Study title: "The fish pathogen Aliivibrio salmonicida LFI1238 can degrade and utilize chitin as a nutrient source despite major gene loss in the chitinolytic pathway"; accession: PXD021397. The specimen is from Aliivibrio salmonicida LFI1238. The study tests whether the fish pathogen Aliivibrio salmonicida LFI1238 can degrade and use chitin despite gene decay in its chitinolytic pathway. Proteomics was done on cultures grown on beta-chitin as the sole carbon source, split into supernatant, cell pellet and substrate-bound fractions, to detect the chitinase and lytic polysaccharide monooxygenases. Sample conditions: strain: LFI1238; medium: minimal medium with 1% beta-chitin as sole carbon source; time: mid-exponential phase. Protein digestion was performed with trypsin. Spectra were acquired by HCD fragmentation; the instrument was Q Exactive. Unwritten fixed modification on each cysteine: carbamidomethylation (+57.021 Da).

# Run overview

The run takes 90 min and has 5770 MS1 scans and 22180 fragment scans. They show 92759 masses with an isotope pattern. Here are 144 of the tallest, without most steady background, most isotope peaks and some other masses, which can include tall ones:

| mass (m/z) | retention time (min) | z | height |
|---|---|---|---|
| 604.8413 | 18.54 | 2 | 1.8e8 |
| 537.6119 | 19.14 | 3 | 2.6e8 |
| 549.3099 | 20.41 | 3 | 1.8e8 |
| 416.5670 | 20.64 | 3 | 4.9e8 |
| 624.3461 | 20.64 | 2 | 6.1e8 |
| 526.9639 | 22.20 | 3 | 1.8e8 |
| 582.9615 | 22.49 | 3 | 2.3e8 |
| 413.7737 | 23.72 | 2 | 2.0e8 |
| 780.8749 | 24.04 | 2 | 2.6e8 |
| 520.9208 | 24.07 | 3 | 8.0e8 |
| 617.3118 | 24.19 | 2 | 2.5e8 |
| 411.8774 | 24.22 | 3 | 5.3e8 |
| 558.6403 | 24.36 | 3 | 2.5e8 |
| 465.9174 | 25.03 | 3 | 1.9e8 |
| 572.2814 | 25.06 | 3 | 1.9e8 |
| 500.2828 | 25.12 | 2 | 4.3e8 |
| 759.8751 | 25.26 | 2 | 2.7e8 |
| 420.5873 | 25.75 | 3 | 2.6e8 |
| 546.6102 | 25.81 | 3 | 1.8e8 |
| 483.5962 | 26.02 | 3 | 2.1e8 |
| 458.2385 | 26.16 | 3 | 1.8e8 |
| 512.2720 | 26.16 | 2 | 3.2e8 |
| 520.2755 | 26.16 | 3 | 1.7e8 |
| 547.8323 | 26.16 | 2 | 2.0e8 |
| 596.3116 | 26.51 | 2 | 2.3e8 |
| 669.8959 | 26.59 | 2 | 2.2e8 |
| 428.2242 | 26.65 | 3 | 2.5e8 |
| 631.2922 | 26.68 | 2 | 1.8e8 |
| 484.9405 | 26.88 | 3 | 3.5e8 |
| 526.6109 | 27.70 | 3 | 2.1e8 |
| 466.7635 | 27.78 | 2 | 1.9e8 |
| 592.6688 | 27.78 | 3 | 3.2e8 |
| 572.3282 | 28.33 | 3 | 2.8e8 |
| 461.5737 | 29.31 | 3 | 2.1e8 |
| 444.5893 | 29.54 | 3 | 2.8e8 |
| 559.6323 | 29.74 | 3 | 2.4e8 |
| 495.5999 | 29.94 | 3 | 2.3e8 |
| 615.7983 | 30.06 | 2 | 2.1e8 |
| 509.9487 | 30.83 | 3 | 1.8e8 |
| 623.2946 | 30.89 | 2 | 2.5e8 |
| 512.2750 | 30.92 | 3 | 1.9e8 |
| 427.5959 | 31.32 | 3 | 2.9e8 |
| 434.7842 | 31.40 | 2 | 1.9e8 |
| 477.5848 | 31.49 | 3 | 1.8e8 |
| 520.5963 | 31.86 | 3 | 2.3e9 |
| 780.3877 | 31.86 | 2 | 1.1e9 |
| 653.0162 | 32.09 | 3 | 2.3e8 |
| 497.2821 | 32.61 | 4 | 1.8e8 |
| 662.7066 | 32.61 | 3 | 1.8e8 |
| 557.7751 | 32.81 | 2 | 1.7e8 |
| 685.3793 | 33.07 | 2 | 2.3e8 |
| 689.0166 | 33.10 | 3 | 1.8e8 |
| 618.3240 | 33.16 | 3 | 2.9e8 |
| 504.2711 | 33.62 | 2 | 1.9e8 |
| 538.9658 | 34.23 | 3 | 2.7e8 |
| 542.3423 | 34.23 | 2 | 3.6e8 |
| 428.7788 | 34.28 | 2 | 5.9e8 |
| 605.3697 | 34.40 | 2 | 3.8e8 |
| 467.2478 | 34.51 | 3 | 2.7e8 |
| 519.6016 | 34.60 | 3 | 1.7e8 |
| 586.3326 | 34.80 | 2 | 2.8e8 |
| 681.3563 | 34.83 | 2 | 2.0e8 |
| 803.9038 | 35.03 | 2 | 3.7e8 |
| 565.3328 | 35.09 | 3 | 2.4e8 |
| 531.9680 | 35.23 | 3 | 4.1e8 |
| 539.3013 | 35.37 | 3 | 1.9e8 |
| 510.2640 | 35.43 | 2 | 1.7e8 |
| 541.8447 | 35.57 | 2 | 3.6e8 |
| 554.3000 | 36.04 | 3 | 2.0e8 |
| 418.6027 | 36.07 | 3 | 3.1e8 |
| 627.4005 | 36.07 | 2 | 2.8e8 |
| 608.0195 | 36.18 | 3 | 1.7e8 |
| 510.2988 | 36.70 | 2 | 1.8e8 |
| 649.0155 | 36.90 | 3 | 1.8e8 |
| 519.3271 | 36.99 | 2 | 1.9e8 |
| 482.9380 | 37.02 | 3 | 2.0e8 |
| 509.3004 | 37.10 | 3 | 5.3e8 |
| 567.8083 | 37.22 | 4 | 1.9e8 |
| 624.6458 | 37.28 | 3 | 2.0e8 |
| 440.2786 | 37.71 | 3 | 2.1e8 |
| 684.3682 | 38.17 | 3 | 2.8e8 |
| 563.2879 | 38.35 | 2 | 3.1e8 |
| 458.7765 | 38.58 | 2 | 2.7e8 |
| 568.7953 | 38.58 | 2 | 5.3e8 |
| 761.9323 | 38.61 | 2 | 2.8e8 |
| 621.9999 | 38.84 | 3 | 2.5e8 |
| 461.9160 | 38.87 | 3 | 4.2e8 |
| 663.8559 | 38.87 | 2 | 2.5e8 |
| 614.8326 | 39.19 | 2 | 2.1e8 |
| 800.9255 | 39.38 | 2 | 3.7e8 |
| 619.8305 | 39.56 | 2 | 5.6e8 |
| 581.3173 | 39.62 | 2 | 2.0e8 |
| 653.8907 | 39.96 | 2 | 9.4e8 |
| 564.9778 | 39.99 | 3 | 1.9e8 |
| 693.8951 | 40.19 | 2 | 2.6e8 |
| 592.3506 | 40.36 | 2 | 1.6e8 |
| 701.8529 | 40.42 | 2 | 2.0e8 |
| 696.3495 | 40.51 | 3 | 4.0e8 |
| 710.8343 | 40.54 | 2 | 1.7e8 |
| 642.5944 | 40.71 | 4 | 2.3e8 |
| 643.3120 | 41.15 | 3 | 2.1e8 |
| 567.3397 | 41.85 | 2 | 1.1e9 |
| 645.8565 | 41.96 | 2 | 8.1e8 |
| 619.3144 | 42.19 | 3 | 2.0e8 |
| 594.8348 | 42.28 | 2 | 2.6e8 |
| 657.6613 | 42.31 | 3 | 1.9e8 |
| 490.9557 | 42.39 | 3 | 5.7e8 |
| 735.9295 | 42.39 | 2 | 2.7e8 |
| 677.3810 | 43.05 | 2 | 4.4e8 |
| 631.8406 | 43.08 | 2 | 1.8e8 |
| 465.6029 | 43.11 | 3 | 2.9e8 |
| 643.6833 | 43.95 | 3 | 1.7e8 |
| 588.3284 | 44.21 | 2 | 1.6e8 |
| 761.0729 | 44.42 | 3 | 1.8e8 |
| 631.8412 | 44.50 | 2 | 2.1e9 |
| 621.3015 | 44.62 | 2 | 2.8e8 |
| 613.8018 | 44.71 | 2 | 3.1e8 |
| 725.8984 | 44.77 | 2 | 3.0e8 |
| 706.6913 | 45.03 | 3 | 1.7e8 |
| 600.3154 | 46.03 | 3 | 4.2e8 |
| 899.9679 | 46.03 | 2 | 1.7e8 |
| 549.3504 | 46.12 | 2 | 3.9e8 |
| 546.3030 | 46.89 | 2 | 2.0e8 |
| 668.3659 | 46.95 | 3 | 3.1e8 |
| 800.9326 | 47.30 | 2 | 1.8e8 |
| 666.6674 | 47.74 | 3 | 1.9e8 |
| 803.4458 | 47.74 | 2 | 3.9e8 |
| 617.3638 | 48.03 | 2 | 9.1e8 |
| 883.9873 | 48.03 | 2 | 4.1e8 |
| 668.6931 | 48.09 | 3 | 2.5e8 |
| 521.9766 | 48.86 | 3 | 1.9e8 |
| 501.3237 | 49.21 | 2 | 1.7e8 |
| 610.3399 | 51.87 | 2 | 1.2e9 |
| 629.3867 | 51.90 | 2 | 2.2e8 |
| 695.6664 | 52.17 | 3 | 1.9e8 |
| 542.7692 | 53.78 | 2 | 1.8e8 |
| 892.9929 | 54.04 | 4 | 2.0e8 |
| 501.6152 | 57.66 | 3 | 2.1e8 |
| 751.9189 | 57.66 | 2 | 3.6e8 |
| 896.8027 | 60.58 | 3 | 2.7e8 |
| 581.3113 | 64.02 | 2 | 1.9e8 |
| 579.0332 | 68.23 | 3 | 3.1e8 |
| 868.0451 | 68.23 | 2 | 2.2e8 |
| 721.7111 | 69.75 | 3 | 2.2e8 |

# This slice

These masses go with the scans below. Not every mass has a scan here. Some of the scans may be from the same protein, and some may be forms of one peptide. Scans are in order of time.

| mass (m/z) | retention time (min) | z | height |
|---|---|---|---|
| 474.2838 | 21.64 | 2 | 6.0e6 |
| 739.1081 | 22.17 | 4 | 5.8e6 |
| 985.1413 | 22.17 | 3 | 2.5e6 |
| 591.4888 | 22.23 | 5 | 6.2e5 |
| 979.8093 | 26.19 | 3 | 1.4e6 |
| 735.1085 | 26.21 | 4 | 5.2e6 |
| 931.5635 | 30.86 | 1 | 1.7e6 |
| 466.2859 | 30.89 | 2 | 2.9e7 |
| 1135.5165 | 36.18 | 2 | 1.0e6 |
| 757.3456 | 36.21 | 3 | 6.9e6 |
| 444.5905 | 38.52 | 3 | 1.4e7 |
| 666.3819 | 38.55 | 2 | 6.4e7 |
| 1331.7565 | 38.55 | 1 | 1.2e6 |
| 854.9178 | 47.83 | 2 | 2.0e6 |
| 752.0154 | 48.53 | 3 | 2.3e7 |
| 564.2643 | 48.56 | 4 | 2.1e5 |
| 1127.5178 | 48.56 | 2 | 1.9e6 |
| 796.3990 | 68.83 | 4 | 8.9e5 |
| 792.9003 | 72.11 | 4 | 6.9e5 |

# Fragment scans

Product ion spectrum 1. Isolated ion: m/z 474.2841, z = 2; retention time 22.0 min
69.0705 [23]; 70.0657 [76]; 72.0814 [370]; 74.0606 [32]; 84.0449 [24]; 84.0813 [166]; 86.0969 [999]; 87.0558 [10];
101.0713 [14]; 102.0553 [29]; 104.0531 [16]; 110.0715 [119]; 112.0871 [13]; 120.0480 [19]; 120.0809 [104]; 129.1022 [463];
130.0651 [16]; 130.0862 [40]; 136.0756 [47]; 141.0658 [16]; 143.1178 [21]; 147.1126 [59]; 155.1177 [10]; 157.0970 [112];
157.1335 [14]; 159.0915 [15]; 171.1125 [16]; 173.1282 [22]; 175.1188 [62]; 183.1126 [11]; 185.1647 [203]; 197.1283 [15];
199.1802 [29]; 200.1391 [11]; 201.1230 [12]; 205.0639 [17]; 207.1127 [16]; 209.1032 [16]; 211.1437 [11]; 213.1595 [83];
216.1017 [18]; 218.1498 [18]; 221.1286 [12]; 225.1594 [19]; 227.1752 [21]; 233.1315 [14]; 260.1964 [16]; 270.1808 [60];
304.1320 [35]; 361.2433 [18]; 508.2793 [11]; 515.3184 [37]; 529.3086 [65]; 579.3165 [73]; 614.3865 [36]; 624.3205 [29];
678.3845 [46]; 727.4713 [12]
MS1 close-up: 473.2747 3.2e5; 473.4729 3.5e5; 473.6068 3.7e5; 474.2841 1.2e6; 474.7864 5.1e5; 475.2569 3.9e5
Candidate peptides:
- GVIVAM[Oxidation]TLK (very strong)
Assigned peaks: 147.1126 (y1+); 260.1964 (y2+); 361.2433 (y3+); 508.2793 (y4+); 579.3165 (y5+); 678.3845 (y6+); 157.0970 (b2+); 270.1808 (b3+); 130.0862 (y1-NH3+); 515.3184 (y5-CH4SO+); 614.3865 (y6-CH4SO+); 727.4713 (y7-CH4SO+); 129.1022 (a2+); 143.1178 (internal VA-CO); 171.1125 (internal VA); 185.1647 (internal VI-CO); 213.1595 (internal VI); 72.0814 (V immonium); 74.0606 (T immonium); 84.0813 (K-NH3 immonium); 86.0969 (L/I immonium); 104.0531 (M immonium)

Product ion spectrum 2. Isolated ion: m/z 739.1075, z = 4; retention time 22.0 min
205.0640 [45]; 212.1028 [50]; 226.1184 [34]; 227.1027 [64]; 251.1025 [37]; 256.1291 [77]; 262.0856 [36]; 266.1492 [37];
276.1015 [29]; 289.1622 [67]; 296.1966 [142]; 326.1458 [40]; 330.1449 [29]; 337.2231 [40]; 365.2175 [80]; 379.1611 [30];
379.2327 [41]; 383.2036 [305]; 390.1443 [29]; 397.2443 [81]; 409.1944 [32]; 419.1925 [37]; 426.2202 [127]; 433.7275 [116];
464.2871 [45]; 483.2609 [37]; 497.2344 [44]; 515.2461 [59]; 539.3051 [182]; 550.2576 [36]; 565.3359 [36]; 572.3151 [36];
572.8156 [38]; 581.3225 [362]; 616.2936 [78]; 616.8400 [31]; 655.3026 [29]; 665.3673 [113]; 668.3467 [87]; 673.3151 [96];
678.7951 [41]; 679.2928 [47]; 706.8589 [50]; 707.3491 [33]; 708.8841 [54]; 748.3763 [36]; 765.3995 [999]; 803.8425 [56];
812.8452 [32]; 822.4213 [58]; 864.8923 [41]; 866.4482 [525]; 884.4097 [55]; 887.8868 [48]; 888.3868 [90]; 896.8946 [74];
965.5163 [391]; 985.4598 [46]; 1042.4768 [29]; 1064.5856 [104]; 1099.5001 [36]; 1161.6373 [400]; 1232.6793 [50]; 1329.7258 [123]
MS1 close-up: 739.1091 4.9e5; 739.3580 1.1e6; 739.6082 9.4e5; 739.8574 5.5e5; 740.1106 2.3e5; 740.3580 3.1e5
Candidate peptides:
- VGDKDTGPNTGGM[Oxidation]GAYSPAPVVTPEIHNR (very strong)
Assigned peaks: 289.1622 (y2+); 426.2202 (y3+); 539.3051 (y4+); 668.3467 (y5+); 765.3995 (y6+); 383.2036 (y6++); 866.4482 (y7+); 433.7275 (y7++); 965.5163 (y8+); 483.2609 (y8++); 1064.5856 (y9+); 1161.6373 (y10+); 581.3225 (y10++); 1232.6793 (y11+); 616.8400 (y11++); 1329.7258 (y12+); 665.3673 (y12++); 708.8841 (y13++); 515.2461 (b5+); 616.2936 (b6+); 673.3151 (b7+); 884.4097 (b9+); 985.4598 (b10+); 1042.4768 (b11+); 1099.5001 (b12+); 550.2576 (b12++); 812.8452 (b17++); 896.8946 (b19++); 409.1944 (y3-NH3+); 748.3763 (y6-NH3+); 572.3151 (y10-H2O++); 497.2344 (b5-H2O+); 655.3026 (b7-H2O+); 678.7951 (b15-H2O++); 679.2928 (b15-NH3++); 803.8425 (b17-H2O++); 887.8868 (b19-H2O++); 888.3868 (b19-NH3++); 205.0640 (internal GM[Oxidation]); 212.1028 (internal PN); 227.1027 (internal PE); 251.1025 (internal YS); 256.1291 (internal TGP); 262.0856 (internal GGM[Oxidation]); 266.1492 (internal PAP); 276.1015 (internal M[Oxidation]GA); 296.1966 (internal PVV); 365.2175 (internal PAPV); 379.1611 (internal GAYS); 397.2443 (internal PVVT); 419.1925 (internal AYSP); 464.2871 (internal PAPVV); 565.3359 (internal PAPVVT); 572.8156 (y10-H2O++ M+1)

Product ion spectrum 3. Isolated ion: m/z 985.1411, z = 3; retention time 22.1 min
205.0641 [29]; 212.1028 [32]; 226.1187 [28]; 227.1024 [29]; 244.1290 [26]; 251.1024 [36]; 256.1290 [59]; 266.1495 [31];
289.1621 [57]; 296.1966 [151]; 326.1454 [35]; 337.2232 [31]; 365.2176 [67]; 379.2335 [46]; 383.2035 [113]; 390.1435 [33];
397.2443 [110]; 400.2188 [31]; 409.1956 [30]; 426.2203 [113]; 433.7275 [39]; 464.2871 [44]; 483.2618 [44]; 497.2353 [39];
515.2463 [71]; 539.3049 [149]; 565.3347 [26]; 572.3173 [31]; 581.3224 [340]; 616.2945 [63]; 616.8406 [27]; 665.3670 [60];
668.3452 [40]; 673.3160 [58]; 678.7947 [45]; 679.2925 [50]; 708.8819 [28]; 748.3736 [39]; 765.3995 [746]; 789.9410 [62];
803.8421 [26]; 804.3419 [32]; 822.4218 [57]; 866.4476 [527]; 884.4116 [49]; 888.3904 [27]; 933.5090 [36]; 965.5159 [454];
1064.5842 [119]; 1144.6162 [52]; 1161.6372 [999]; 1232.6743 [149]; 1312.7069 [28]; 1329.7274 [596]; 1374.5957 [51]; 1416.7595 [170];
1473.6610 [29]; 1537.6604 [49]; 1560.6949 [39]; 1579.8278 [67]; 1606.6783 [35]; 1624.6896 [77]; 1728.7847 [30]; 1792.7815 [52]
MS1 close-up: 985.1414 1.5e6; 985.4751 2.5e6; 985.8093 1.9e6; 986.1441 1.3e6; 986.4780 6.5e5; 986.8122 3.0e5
The same neutral mass as scan 2, at another charge and at about the same time. Shared peaks include that scan's y9+, y10+, y10++, y11+, y11++, y12+, y12++ and y13++.
Candidate peptides:
- VGDKDTGPNTGGM[Oxidation]GAYSPAPVVTPEIHNR (very strong)
Assigned peaks: 289.1621 (y2+); 426.2203 (y3+); 539.3049 (y4+); 668.3452 (y5+); 765.3995 (y6+); 383.2035 (y6++); 866.4476 (y7+); 433.7275 (y7++); 965.5159 (y8+); 483.2618 (y8++); 1064.5842 (y9+); 1161.6372 (y10+); 581.3224 (y10++); 1232.6743 (y11+); 616.8406 (y11++); 1329.7274 (y12+); 665.3670 (y12++); 1416.7595 (y13+); 708.8819 (y13++); 1579.8278 (y14+); 400.2188 (b4+); 515.2463 (b5+); 616.2945 (b6+); 673.3160 (b7+); 884.4116 (b9+); 1374.5957 (b15+); 1537.6604 (b16+); 1624.6896 (b17+); 1792.7815 (b19+); 409.1956 (y3-NH3+); 748.3736 (y6-NH3+); 1144.6162 (y10-NH3+); 572.3173 (y10-H2O++); 1312.7069 (y12-NH3+); 497.2353 (b5-H2O+); 678.7947 (b15-H2O++); 679.2925 (b15-NH3++); 1473.6610 (b16-CH4SO+); 1560.6949 (b17-CH4SO+); 1606.6783 (b17-H2O+); 803.8421 (b17-H2O++); 804.3419 (b17-NH3++); 1728.7847 (b19-CH4SO+); 244.1290 (a3+); 205.0641 (internal GM[Oxidation]); 212.1028 (internal PN); 227.1024 (internal PE); 251.1024 (internal YS); 256.1290 (internal TGP); 266.1495 (internal PAP); 296.1966 (internal PVV); 365.2176 (internal PAPV); 397.2443 (internal PVVT); 464.2871 (internal PAPVV); 565.3347 (internal PAPVVT)

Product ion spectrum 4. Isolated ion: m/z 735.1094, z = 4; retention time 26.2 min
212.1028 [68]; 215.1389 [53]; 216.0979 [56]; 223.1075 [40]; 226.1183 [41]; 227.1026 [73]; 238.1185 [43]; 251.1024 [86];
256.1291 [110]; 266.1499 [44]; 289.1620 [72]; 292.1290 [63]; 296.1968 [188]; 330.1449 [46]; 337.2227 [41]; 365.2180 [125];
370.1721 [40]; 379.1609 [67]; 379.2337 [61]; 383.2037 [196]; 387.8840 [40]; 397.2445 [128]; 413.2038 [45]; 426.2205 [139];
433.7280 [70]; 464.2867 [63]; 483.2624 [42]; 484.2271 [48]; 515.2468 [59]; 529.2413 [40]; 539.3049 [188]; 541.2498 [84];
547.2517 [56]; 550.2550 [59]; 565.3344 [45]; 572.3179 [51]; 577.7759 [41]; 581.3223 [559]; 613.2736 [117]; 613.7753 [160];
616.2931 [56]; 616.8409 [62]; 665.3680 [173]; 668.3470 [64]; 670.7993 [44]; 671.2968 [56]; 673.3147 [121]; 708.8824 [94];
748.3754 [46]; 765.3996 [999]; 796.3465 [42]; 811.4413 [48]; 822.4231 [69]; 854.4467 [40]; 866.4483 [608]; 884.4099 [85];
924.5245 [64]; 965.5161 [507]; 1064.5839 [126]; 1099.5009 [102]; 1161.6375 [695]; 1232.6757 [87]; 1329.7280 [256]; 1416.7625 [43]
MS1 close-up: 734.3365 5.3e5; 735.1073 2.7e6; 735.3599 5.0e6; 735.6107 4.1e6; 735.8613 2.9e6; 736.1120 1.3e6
Compared with scan 2, the neutral mass is about 15.99 Da lighter. Recurring here: that scan's y9+, y10+, y10++, y11+, y11++, y12+, y12++ and y13++.
Candidate peptides:
- VGDKDTGPNTGGMGAYSPAPVVTPEIHNR (very strong)
Assigned peaks: 289.1620 (y2+); 426.2205 (y3+); 539.3049 (y4+); 668.3470 (y5+); 765.3996 (y6+); 383.2037 (y6++); 866.4483 (y7+); 433.7280 (y7++); 965.5161 (y8+); 483.2624 (y8++); 1064.5839 (y9+); 1161.6375 (y10+); 581.3223 (y10++); 387.8840 (y10+++); 1232.6757 (y11+); 616.8409 (y11++); 1329.7280 (y12+); 665.3680 (y12++); 1416.7625 (y13+); 708.8824 (y13++); 854.4467 (y16++); 515.2468 (b5+); 616.2931 (b6+); 673.3147 (b7+); 884.4099 (b9+); 1099.5009 (b12+); 550.2550 (b12++); 748.3754 (y6-NH3+); 572.3179 (y10-H2O++); 484.2271 (b10-H2O++); 541.2498 (b12-H2O++); 670.7993 (b15-H2O++); 671.2968 (b15-NH3++); 212.1028 (internal PN); 216.0979 (internal NT); 223.1075 (internal YS-CO); 227.1026 (internal PE); 238.1185 (internal TGP-H2O); 251.1024 (internal YS); 256.1291 (internal TGP); 266.1499 (internal PAP); 292.1290 (internal GAY); 296.1968 (internal PVV); 365.2180 (internal PAPV); 370.1721 (internal TGPN); 379.1609 (internal GAYS); 397.2445 (internal PVVT); 464.2867 (internal PAPVV); 565.3344 (internal PAPVVT)

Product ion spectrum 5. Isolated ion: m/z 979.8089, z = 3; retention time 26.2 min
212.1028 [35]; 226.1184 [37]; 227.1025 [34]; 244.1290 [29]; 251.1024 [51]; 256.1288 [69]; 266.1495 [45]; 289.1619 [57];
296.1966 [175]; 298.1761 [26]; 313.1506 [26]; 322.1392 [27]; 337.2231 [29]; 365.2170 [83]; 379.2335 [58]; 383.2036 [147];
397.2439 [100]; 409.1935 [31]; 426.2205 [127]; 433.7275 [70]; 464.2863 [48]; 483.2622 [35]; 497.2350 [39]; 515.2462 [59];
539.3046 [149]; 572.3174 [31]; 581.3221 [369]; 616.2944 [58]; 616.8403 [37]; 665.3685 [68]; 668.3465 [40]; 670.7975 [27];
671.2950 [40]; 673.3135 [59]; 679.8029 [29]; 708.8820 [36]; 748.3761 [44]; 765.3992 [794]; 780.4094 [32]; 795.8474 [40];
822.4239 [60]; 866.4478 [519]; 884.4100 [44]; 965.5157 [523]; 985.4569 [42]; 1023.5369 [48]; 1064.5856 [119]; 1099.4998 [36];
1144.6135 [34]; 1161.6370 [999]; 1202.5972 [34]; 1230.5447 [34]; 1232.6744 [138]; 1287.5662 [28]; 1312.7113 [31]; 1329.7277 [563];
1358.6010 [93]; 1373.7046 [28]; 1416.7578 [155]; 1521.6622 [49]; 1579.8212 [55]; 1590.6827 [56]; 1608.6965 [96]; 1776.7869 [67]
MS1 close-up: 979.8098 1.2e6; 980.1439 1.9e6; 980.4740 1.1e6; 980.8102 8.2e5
The same neutral mass as scan 4, at another charge and at about the same time. Recurring here: that scan's y10+, y10++, y11+, y11++, y12+, y12++, y13+ and y13++.
Candidate peptides:
- VGDKDTGPNTGGMGAYSPAPVVTPEIHNR (very strong)
Assigned peaks: 289.1619 (y2+); 426.2205 (y3+); 539.3046 (y4+); 668.3465 (y5+); 765.3992 (y6+); 383.2036 (y6++); 866.4478 (y7+); 433.7275 (y7++); 965.5157 (y8+); 483.2622 (y8++); 1064.5856 (y9+); 1161.6370 (y10+); 581.3221 (y10++); 1232.6744 (y11+); 616.8403 (y11++); 1329.7277 (y12+); 665.3685 (y12++); 1416.7578 (y13+); 708.8820 (y13++); 1579.8212 (y14+); 515.2462 (b5+); 616.2944 (b6+); 673.3135 (b7+); 884.4100 (b9+); 985.4569 (b10+); 1099.4998 (b12+); 1230.5447 (b13+); 1287.5662 (b14+); 1358.6010 (b15+); 679.8029 (b15++); 1521.6622 (b16+); 1608.6965 (b17+); 1776.7869 (b19+); 409.1935 (y3-NH3+); 748.3761 (y6-NH3+); 1144.6135 (y10-NH3+); 572.3174 (y10-H2O++); 1312.7113 (y12-NH3+); 497.2350 (b5-H2O+); 670.7975 (b15-H2O++); 671.2950 (b15-NH3++); 1590.6827 (b17-H2O+); 795.8474 (b17-H2O++); 244.1290 (a3+); 212.1028 (internal PN); 227.1025 (internal PE); 251.1024 (internal YS); 256.1288 (internal TGP); 266.1495 (internal PAP); 296.1966 (internal PVV); 298.1761 (internal VTP); 313.1506 (internal PNT); 322.1392 (internal AYS); 365.2170 (internal PAPV); 397.2439 (internal PVVT); 464.2863 (internal PAPVV)

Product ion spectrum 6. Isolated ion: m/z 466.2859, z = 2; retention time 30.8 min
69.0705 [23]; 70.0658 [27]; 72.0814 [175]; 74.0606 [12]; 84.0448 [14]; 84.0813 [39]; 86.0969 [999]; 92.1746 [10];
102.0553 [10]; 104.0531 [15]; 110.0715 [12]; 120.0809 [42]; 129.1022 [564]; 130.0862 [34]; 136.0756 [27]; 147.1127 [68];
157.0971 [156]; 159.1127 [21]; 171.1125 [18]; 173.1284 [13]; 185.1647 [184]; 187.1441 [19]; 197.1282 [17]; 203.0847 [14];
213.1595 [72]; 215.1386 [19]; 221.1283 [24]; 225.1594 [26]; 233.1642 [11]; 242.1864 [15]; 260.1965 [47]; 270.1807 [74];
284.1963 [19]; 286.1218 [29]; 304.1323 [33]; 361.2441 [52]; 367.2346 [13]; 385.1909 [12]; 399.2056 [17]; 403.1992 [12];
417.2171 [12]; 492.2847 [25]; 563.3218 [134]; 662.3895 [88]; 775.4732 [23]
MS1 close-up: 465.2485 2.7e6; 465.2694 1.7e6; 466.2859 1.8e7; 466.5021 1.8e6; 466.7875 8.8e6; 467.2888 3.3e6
Compared with scan 1, the neutral mass is about 16.00 Da lighter. Recurring here: that scan's b2+, b3+, y1+, y2+ and y3+. Moved by the same mass: that scan's y4+ to 492.2847, y5+ to 563.3218, y6+ to 662.3895.
Candidate peptides:
- GVIVAMTLK (very strong)
Assigned peaks: 147.1127 (y1+); 260.1965 (y2+); 361.2441 (y3+); 492.2847 (y4+); 563.3218 (y5+); 662.3895 (y6+); 775.4732 (y7+); 157.0971 (b2+); 270.1807 (b3+); 130.0862 (y1-NH3+); 129.1022 (a2+); 242.1864 (a3+); 171.1125 (internal VA); 185.1647 (internal VI-CO); 187.1441 (internal TL-CO); 197.1282 (internal TL-H2O); 203.0847 (internal AM); 213.1595 (internal VI); 215.1386 (internal TL); 284.1963 (internal IVA); 286.1218 (internal AMT-H2O); 304.1323 (internal AMT); 403.1992 (internal VAMT); 417.2171 (internal AMTL); 72.0814 (V immonium); 74.0606 (T immonium); 84.0813 (K-NH3 immonium); 86.0969 (L/I immonium); 104.0531 (M immonium)

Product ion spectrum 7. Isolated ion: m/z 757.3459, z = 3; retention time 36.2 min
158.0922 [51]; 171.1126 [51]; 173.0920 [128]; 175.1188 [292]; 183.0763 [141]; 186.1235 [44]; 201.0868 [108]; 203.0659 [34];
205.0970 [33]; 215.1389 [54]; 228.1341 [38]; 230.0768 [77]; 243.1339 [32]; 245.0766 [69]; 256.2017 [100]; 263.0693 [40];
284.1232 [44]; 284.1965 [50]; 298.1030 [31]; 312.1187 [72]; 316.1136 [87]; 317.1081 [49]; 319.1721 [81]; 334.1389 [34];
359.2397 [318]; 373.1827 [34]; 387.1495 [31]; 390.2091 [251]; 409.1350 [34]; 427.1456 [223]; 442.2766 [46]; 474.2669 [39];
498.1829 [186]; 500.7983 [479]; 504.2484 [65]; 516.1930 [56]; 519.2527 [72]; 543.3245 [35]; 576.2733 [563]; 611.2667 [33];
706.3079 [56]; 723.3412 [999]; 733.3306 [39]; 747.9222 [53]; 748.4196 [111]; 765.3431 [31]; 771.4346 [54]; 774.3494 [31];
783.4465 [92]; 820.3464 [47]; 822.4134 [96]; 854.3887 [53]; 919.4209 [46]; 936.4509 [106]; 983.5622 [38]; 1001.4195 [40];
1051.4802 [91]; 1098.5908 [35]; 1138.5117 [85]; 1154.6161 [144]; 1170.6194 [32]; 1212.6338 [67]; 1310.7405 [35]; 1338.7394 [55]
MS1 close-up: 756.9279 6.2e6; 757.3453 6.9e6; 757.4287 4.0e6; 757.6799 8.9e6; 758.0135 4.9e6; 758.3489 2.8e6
Candidate peptides:
- EAEDAIKDM[Oxidation]LSDNVFGEAGSR (very strong)
Assigned peaks: 175.1188 (y1+); 319.1721 (y3+); 390.2091 (y4+); 519.2527 (y5+); 576.2733 (y6+); 723.3412 (y7+); 822.4134 (y8+); 936.4509 (y9+); 1051.4802 (y10+); 1138.5117 (y11+); 201.0868 (b2+); 516.1930 (b5+); 774.3494 (b14++); 158.0922 (y1-NH3+); 373.1827 (y4-NH3+); 706.3079 (y7-NH3+); 919.4209 (y9-NH3+); 183.0763 (b2-H2O+); 312.1187 (b3-H2O+); 427.1456 (b4-H2O+); 498.1829 (b5-H2O+); 611.2667 (b6-H2O+); 854.3887 (b8-H2O+); 1001.4195 (b9-H2O+); 765.3431 (b14-H2O++); 173.0920 (a2+); 203.0659 (internal SD); 205.0970 (internal FG); 230.0768 (internal DN); 245.0766 (internal ED); 263.0693 (internal DM[Oxidation]); 298.1030 (internal AED-H2O); 316.1136 (internal AED); 317.1081 (internal SDN); 334.1389 (internal FGE); 387.1495 (internal AEDA); 504.2484 (internal IKDM[Oxidation])

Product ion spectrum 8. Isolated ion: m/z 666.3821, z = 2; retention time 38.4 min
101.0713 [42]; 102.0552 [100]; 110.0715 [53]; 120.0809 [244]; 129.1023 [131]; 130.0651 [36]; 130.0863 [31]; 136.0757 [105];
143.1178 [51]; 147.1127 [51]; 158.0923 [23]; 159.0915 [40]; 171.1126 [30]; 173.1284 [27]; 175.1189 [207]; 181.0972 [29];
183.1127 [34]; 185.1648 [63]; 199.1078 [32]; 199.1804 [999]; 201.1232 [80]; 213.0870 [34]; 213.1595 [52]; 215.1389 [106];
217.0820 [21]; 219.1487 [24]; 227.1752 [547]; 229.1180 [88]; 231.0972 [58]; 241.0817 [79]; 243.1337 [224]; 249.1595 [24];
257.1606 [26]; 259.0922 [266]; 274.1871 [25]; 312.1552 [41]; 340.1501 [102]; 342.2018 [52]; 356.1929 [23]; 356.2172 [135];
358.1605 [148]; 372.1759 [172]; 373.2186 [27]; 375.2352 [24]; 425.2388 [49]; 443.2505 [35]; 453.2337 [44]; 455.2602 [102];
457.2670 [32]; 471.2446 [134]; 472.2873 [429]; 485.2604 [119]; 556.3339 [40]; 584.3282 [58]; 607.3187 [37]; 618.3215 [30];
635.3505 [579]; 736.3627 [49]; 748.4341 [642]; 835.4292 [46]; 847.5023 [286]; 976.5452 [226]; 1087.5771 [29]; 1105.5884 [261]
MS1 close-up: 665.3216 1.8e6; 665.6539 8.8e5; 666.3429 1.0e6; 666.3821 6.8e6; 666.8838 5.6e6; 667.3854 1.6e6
Candidate peptides:
- ILEEVIYPTVR (very strong)
Assigned peaks: 175.1189 (y1+); 274.1871 (y2+); 375.2352 (y3+); 472.2873 (y4+); 635.3505 (y5+); 748.4341 (y6+); 847.5023 (y7+); 976.5452 (y8+); 1105.5884 (y9+); 227.1752 (b2+); 356.2172 (b3+); 485.2604 (b4+); 584.3282 (b5+); 158.0923 (y1-NH3+); 257.1606 (y2-NH3+); 455.2602 (y4-NH3+); 618.3215 (y5-NH3+); 1087.5771 (y9-H2O+); 199.1804 (a2+); 457.2670 (a4+); 556.3339 (a5+); 171.1126 (internal PT-CO); 173.1284 (internal TV-CO); 181.0972 (internal PT-H2O); 183.1127 (internal TV-H2O); 185.1648 (internal VI-CO); 199.1078 (internal PT); 201.1232 (internal TV); 213.1595 (internal VI); 215.1389 (internal LE-CO); 229.1180 (internal EV); 231.0972 (internal EE-CO); 241.0817 (internal EE-H2O); 243.1337 (internal LE); 259.0922 (internal EE); 340.1501 (internal EEV-H2O); 342.2018 (internal EVI); 358.1605 (internal EEV); 372.1759 (internal LEE); 471.2446 (internal LEEV); 102.0552 (E immonium); 136.0757 (Y immonium)

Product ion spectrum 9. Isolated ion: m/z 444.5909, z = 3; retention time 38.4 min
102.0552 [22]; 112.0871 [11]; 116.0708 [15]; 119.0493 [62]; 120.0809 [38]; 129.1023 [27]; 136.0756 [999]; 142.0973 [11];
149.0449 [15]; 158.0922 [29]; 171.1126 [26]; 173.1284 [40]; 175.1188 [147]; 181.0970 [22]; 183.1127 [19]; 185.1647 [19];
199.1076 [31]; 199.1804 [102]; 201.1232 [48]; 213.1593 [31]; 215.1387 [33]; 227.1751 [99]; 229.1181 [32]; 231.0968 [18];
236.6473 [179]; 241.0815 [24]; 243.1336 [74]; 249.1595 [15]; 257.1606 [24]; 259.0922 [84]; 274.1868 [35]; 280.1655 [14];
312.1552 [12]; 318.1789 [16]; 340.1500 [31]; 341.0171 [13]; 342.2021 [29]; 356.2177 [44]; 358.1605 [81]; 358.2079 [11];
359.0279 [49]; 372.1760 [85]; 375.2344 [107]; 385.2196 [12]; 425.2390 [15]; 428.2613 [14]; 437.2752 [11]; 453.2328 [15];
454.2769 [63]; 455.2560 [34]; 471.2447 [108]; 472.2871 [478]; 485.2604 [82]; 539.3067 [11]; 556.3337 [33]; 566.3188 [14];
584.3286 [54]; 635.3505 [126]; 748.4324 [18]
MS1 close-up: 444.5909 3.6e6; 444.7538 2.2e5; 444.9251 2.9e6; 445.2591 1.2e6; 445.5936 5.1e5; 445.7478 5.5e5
The same neutral mass as scan 8, at another charge and at about the same time. Shared peaks include scan 8's b4+, b5+, y1+, y2+, y3+, y4+, y5+ and y6+.
Candidate peptides:
- ILEEVIYPTVR (very strong)
Assigned peaks: 175.1188 (y1+); 274.1868 (y2+); 375.2344 (y3+); 472.2871 (y4+); 236.6473 (y4++); 635.3505 (y5+); 318.1789 (y5++); 748.4324 (y6+); 227.1751 (b2+); 356.2177 (b3+); 485.2604 (b4+); 584.3286 (b5+); 158.0922 (y1-NH3+); 257.1606 (y2-NH3+); 358.2079 (y3-NH3+); 454.2769 (y4-H2O+); 455.2560 (y4-NH3+); 566.3188 (b5-H2O+); 199.1804 (a2+); 556.3337 (a5+); 171.1126 (internal PT-CO); 173.1284 (internal TV-CO); 181.0970 (internal PT-H2O); 183.1127 (internal TV-H2O); 185.1647 (internal VI-CO); 199.1076 (internal PT); 201.1232 (internal TV); 213.1593 (internal VI); 215.1387 (internal LE-CO); 229.1181 (internal EV); 231.0968 (internal EE-CO); 241.0815 (internal EE-H2O); 243.1336 (internal LE); 259.0922 (internal EE); 340.1500 (internal EEV-H2O); 342.2021 (internal EVI); 358.1605 (internal EEV); 372.1760 (internal LEE); 471.2447 (internal LEEV); 102.0552 (E immonium); 112.0871 (R-NH3 immonium); 136.0756 (Y immonium)

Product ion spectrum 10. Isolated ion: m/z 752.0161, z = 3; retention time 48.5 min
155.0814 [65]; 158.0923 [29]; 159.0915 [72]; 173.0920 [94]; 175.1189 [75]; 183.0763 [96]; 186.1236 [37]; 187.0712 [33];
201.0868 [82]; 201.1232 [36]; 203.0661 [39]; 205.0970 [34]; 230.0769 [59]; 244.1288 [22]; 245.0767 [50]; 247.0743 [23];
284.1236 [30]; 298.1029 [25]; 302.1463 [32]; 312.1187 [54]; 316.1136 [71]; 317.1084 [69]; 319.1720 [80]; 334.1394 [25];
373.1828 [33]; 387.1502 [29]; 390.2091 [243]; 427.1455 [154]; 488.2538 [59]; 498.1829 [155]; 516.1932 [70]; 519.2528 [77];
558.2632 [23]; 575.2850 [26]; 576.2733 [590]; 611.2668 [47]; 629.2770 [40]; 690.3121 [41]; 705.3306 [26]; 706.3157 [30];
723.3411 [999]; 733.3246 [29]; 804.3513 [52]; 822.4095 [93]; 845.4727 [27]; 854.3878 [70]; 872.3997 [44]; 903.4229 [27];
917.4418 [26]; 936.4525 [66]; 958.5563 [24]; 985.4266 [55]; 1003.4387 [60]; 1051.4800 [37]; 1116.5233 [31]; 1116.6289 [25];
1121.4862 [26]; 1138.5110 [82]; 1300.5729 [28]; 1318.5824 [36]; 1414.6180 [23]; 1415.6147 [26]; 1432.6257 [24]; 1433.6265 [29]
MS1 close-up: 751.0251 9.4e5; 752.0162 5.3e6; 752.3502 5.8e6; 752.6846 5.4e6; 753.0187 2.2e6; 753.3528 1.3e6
Compared with scan 7, the neutral mass is about 15.99 Da lighter. The peaks in common include that scan's y4+, y5+, y6+, y7+, y8+, y9+, y10+ and y11+.
Candidate peptides:
- EAEDAIKDMLSDNVFGEAGSR (very strong)
Assigned peaks: 175.1189 (y1+); 319.1720 (y3+); 390.2091 (y4+); 519.2528 (y5+); 576.2733 (y6+); 723.3411 (y7+); 822.4095 (y8+); 936.4525 (y9+); 1051.4800 (y10+); 1138.5110 (y11+); 201.0868 (b2+); 516.1932 (b5+); 629.2770 (b6+); 872.3997 (b8+); 1003.4387 (b9+); 1116.5233 (b10+); 1318.5824 (b12+); 1432.6257 (b13+); 158.0923 (y1-NH3+); 302.1463 (y3-NH3+); 373.1828 (y4-NH3+); 558.2632 (y6-H2O+); 705.3306 (y7-H2O+); 706.3157 (y7-NH3+); 1121.4862 (y11-NH3+); 183.0763 (b2-H2O+); 312.1187 (b3-H2O+); 427.1455 (b4-H2O+); 498.1829 (b5-H2O+); 611.2668 (b6-H2O+); 854.3878 (b8-H2O+); 985.4266 (b9-H2O+); 1300.5729 (b12-H2O+); 1414.6180 (b13-H2O+); 173.0920 (a2+); 187.0712 (internal DA); 201.1232 (internal LS); 203.0661 (internal SD); 205.0970 (internal FG); 230.0769 (internal DN); 244.1288 (internal KD); 245.0767 (internal ED); 247.0743 (internal DM); 298.1029 (internal AED-H2O); 316.1136 (internal AED); 317.1084 (internal SDN); 334.1394 (internal FGE); 387.1502 (internal AEDA); 488.2538 (internal IKDM); 1415.6147 (b13-H2O+ M+1); 1433.6265 (b13+ M+1)

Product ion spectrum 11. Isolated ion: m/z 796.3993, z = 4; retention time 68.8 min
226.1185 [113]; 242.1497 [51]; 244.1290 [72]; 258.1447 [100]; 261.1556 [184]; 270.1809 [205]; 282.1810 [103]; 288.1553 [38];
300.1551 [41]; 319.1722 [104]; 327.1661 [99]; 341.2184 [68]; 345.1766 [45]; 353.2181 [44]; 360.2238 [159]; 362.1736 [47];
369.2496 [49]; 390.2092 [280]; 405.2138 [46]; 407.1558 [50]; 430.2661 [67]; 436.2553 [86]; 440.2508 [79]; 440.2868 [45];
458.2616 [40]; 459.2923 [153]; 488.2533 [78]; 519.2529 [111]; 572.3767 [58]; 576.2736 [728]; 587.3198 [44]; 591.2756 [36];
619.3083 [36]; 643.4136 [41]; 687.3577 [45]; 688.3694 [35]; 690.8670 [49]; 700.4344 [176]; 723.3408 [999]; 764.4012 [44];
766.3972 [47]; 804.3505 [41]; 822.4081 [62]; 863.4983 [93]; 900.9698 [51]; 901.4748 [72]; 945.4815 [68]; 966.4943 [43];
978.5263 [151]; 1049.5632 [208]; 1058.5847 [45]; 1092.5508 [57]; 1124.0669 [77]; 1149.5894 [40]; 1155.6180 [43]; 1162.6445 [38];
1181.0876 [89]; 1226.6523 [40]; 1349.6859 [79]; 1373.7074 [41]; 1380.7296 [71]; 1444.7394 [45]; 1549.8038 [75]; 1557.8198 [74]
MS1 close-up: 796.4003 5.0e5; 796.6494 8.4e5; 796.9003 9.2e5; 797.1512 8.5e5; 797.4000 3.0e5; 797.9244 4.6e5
Compared with scan 7, the neutral mass is about 912.55 Da heavier. Recurring here: that scan's y3+, y4+, y5+, y6+, y7+ and y8+.
Candidate peptides:
- GVIVAM[Oxidation]TLKEAEDAIKDMLSDNVFGEAGSR (very strong)
Assigned peaks: 319.1722 (y3+); 390.2092 (y4+); 519.2529 (y5+); 576.2736 (y6+); 723.3408 (y7+); 362.1736 (y7++); 822.4081 (y8+); 270.1809 (b3+); 369.2496 (b4+); 440.2868 (b5+); 587.3198 (b6+); 688.3694 (b7+); 1058.5847 (b10+); 1373.7074 (b13+); 687.3577 (b13++); 1444.7394 (b14+); 1557.8198 (b15+); 900.9698 (b17++); 966.4943 (b18++); 1124.0669 (b21++); 1181.0876 (b22++); 1380.7296 (b14-CH4SO+); 244.1290 (internal KD); 258.1447 (internal KE); 300.1551 (internal DAI); 488.2533 (internal IKDM); 901.4748 (b17++ M+1)

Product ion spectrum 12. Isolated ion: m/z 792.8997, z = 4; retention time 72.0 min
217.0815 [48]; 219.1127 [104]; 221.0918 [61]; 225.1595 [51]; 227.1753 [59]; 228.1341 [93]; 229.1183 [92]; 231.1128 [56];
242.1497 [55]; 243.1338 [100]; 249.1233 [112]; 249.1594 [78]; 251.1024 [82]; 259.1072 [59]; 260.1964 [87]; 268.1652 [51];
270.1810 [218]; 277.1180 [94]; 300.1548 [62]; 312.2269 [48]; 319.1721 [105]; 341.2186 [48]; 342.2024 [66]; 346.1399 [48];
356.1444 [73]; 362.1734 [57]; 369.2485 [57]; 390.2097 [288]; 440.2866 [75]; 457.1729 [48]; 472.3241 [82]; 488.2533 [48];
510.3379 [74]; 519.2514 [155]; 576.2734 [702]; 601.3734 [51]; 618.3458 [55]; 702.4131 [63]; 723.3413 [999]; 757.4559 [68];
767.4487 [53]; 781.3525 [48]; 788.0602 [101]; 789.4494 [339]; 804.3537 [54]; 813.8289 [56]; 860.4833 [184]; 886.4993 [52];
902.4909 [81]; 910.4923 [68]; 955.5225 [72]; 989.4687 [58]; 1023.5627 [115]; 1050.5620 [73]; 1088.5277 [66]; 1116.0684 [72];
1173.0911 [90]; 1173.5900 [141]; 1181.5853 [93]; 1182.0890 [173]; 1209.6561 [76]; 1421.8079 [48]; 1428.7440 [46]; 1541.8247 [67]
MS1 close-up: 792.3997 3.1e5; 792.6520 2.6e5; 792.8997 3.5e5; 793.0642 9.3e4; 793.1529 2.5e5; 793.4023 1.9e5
Candidate peptides:
- GVIVAMTLKEAEDAIKDMLSDNVFGEAGSR as its M+2 isotope (moderate)
- GVIVAMTLKEAEDAIKDMLSDN[Deamidated]VFGEAGSR as its M+1 isotope (very weak)
Assigned peaks (first sequence): 319.1721 (y3+); 390.2097 (y4+); 519.2514 (y5+); 576.2734 (y6+); 723.3413 (y7+); 362.1734 (y7++); 270.1810 (b3+); 369.2485 (b4+); 440.2866 (b5+); 1428.7440 (b14+); 1541.8247 (b15+); 1116.0684 (b21++); 1173.0911 (b22++); 767.4487 (b8-H2O+); 300.1548 (internal DAI); 312.2269 (internal VIV); 488.2533 (internal IKDM); 1173.5900 (b22++ M+1)

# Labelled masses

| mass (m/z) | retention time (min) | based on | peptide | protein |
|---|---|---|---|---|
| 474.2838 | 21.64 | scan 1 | GVIVAM[Oxidation]TLK | purD |
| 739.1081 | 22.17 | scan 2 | VGDKDTGPNTGGM[Oxidation]GAYSPAPVVTPEIHNR | purD |
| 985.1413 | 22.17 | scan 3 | VGDKDTGPNTGGM[Oxidation]GAYSPAPVVTPEIHNR | purD |
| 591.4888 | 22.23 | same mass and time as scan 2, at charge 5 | VGDKDTGPNTGGM[Oxidation]GAYSPAPVVTPEIHNR | purD |
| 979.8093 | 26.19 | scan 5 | VGDKDTGPNTGGMGAYSPAPVVTPEIHNR | purD |
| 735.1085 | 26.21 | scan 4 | VGDKDTGPNTGGMGAYSPAPVVTPEIHNR | purD |
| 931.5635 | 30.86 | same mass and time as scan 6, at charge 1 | GVIVAMTLK | purD |
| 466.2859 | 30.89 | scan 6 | GVIVAMTLK | purD |
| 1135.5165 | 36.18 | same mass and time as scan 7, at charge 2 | EAEDAIKDM[Oxidation]LSDNVFGEAGSR | purD |
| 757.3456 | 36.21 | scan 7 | EAEDAIKDM[Oxidation]LSDNVFGEAGSR | purD |
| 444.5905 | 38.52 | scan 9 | ILEEVIYPTVR | purD |
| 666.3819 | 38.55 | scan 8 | ILEEVIYPTVR | purD |
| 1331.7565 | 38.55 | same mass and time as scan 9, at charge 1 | ILEEVIYPTVR | purD |
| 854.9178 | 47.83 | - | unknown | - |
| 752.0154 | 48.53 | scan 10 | EAEDAIKDMLSDNVFGEAGSR | purD |
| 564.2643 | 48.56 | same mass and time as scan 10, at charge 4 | EAEDAIKDMLSDNVFGEAGSR | purD |
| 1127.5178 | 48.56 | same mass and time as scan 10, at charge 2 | EAEDAIKDMLSDNVFGEAGSR | purD |
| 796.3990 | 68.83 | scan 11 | GVIVAM[Oxidation]TLKEAEDAIKDMLSDNVFGEAGSR | purD |
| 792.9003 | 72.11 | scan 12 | GVIVAMTLKEAEDAIKDMLSDNVFGEAGSR as its M+2 isotope (uncertain) | purD |

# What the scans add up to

- Scans 1, 2, 3, 4, 5, 6, 7, 8, 9, 10, 11 and 12: 5 peptides of Phosphoribosylamine--glycine ligase (purD, B6ENA9). These scans cover residues 154-183 and 218-257 of its 430 residues.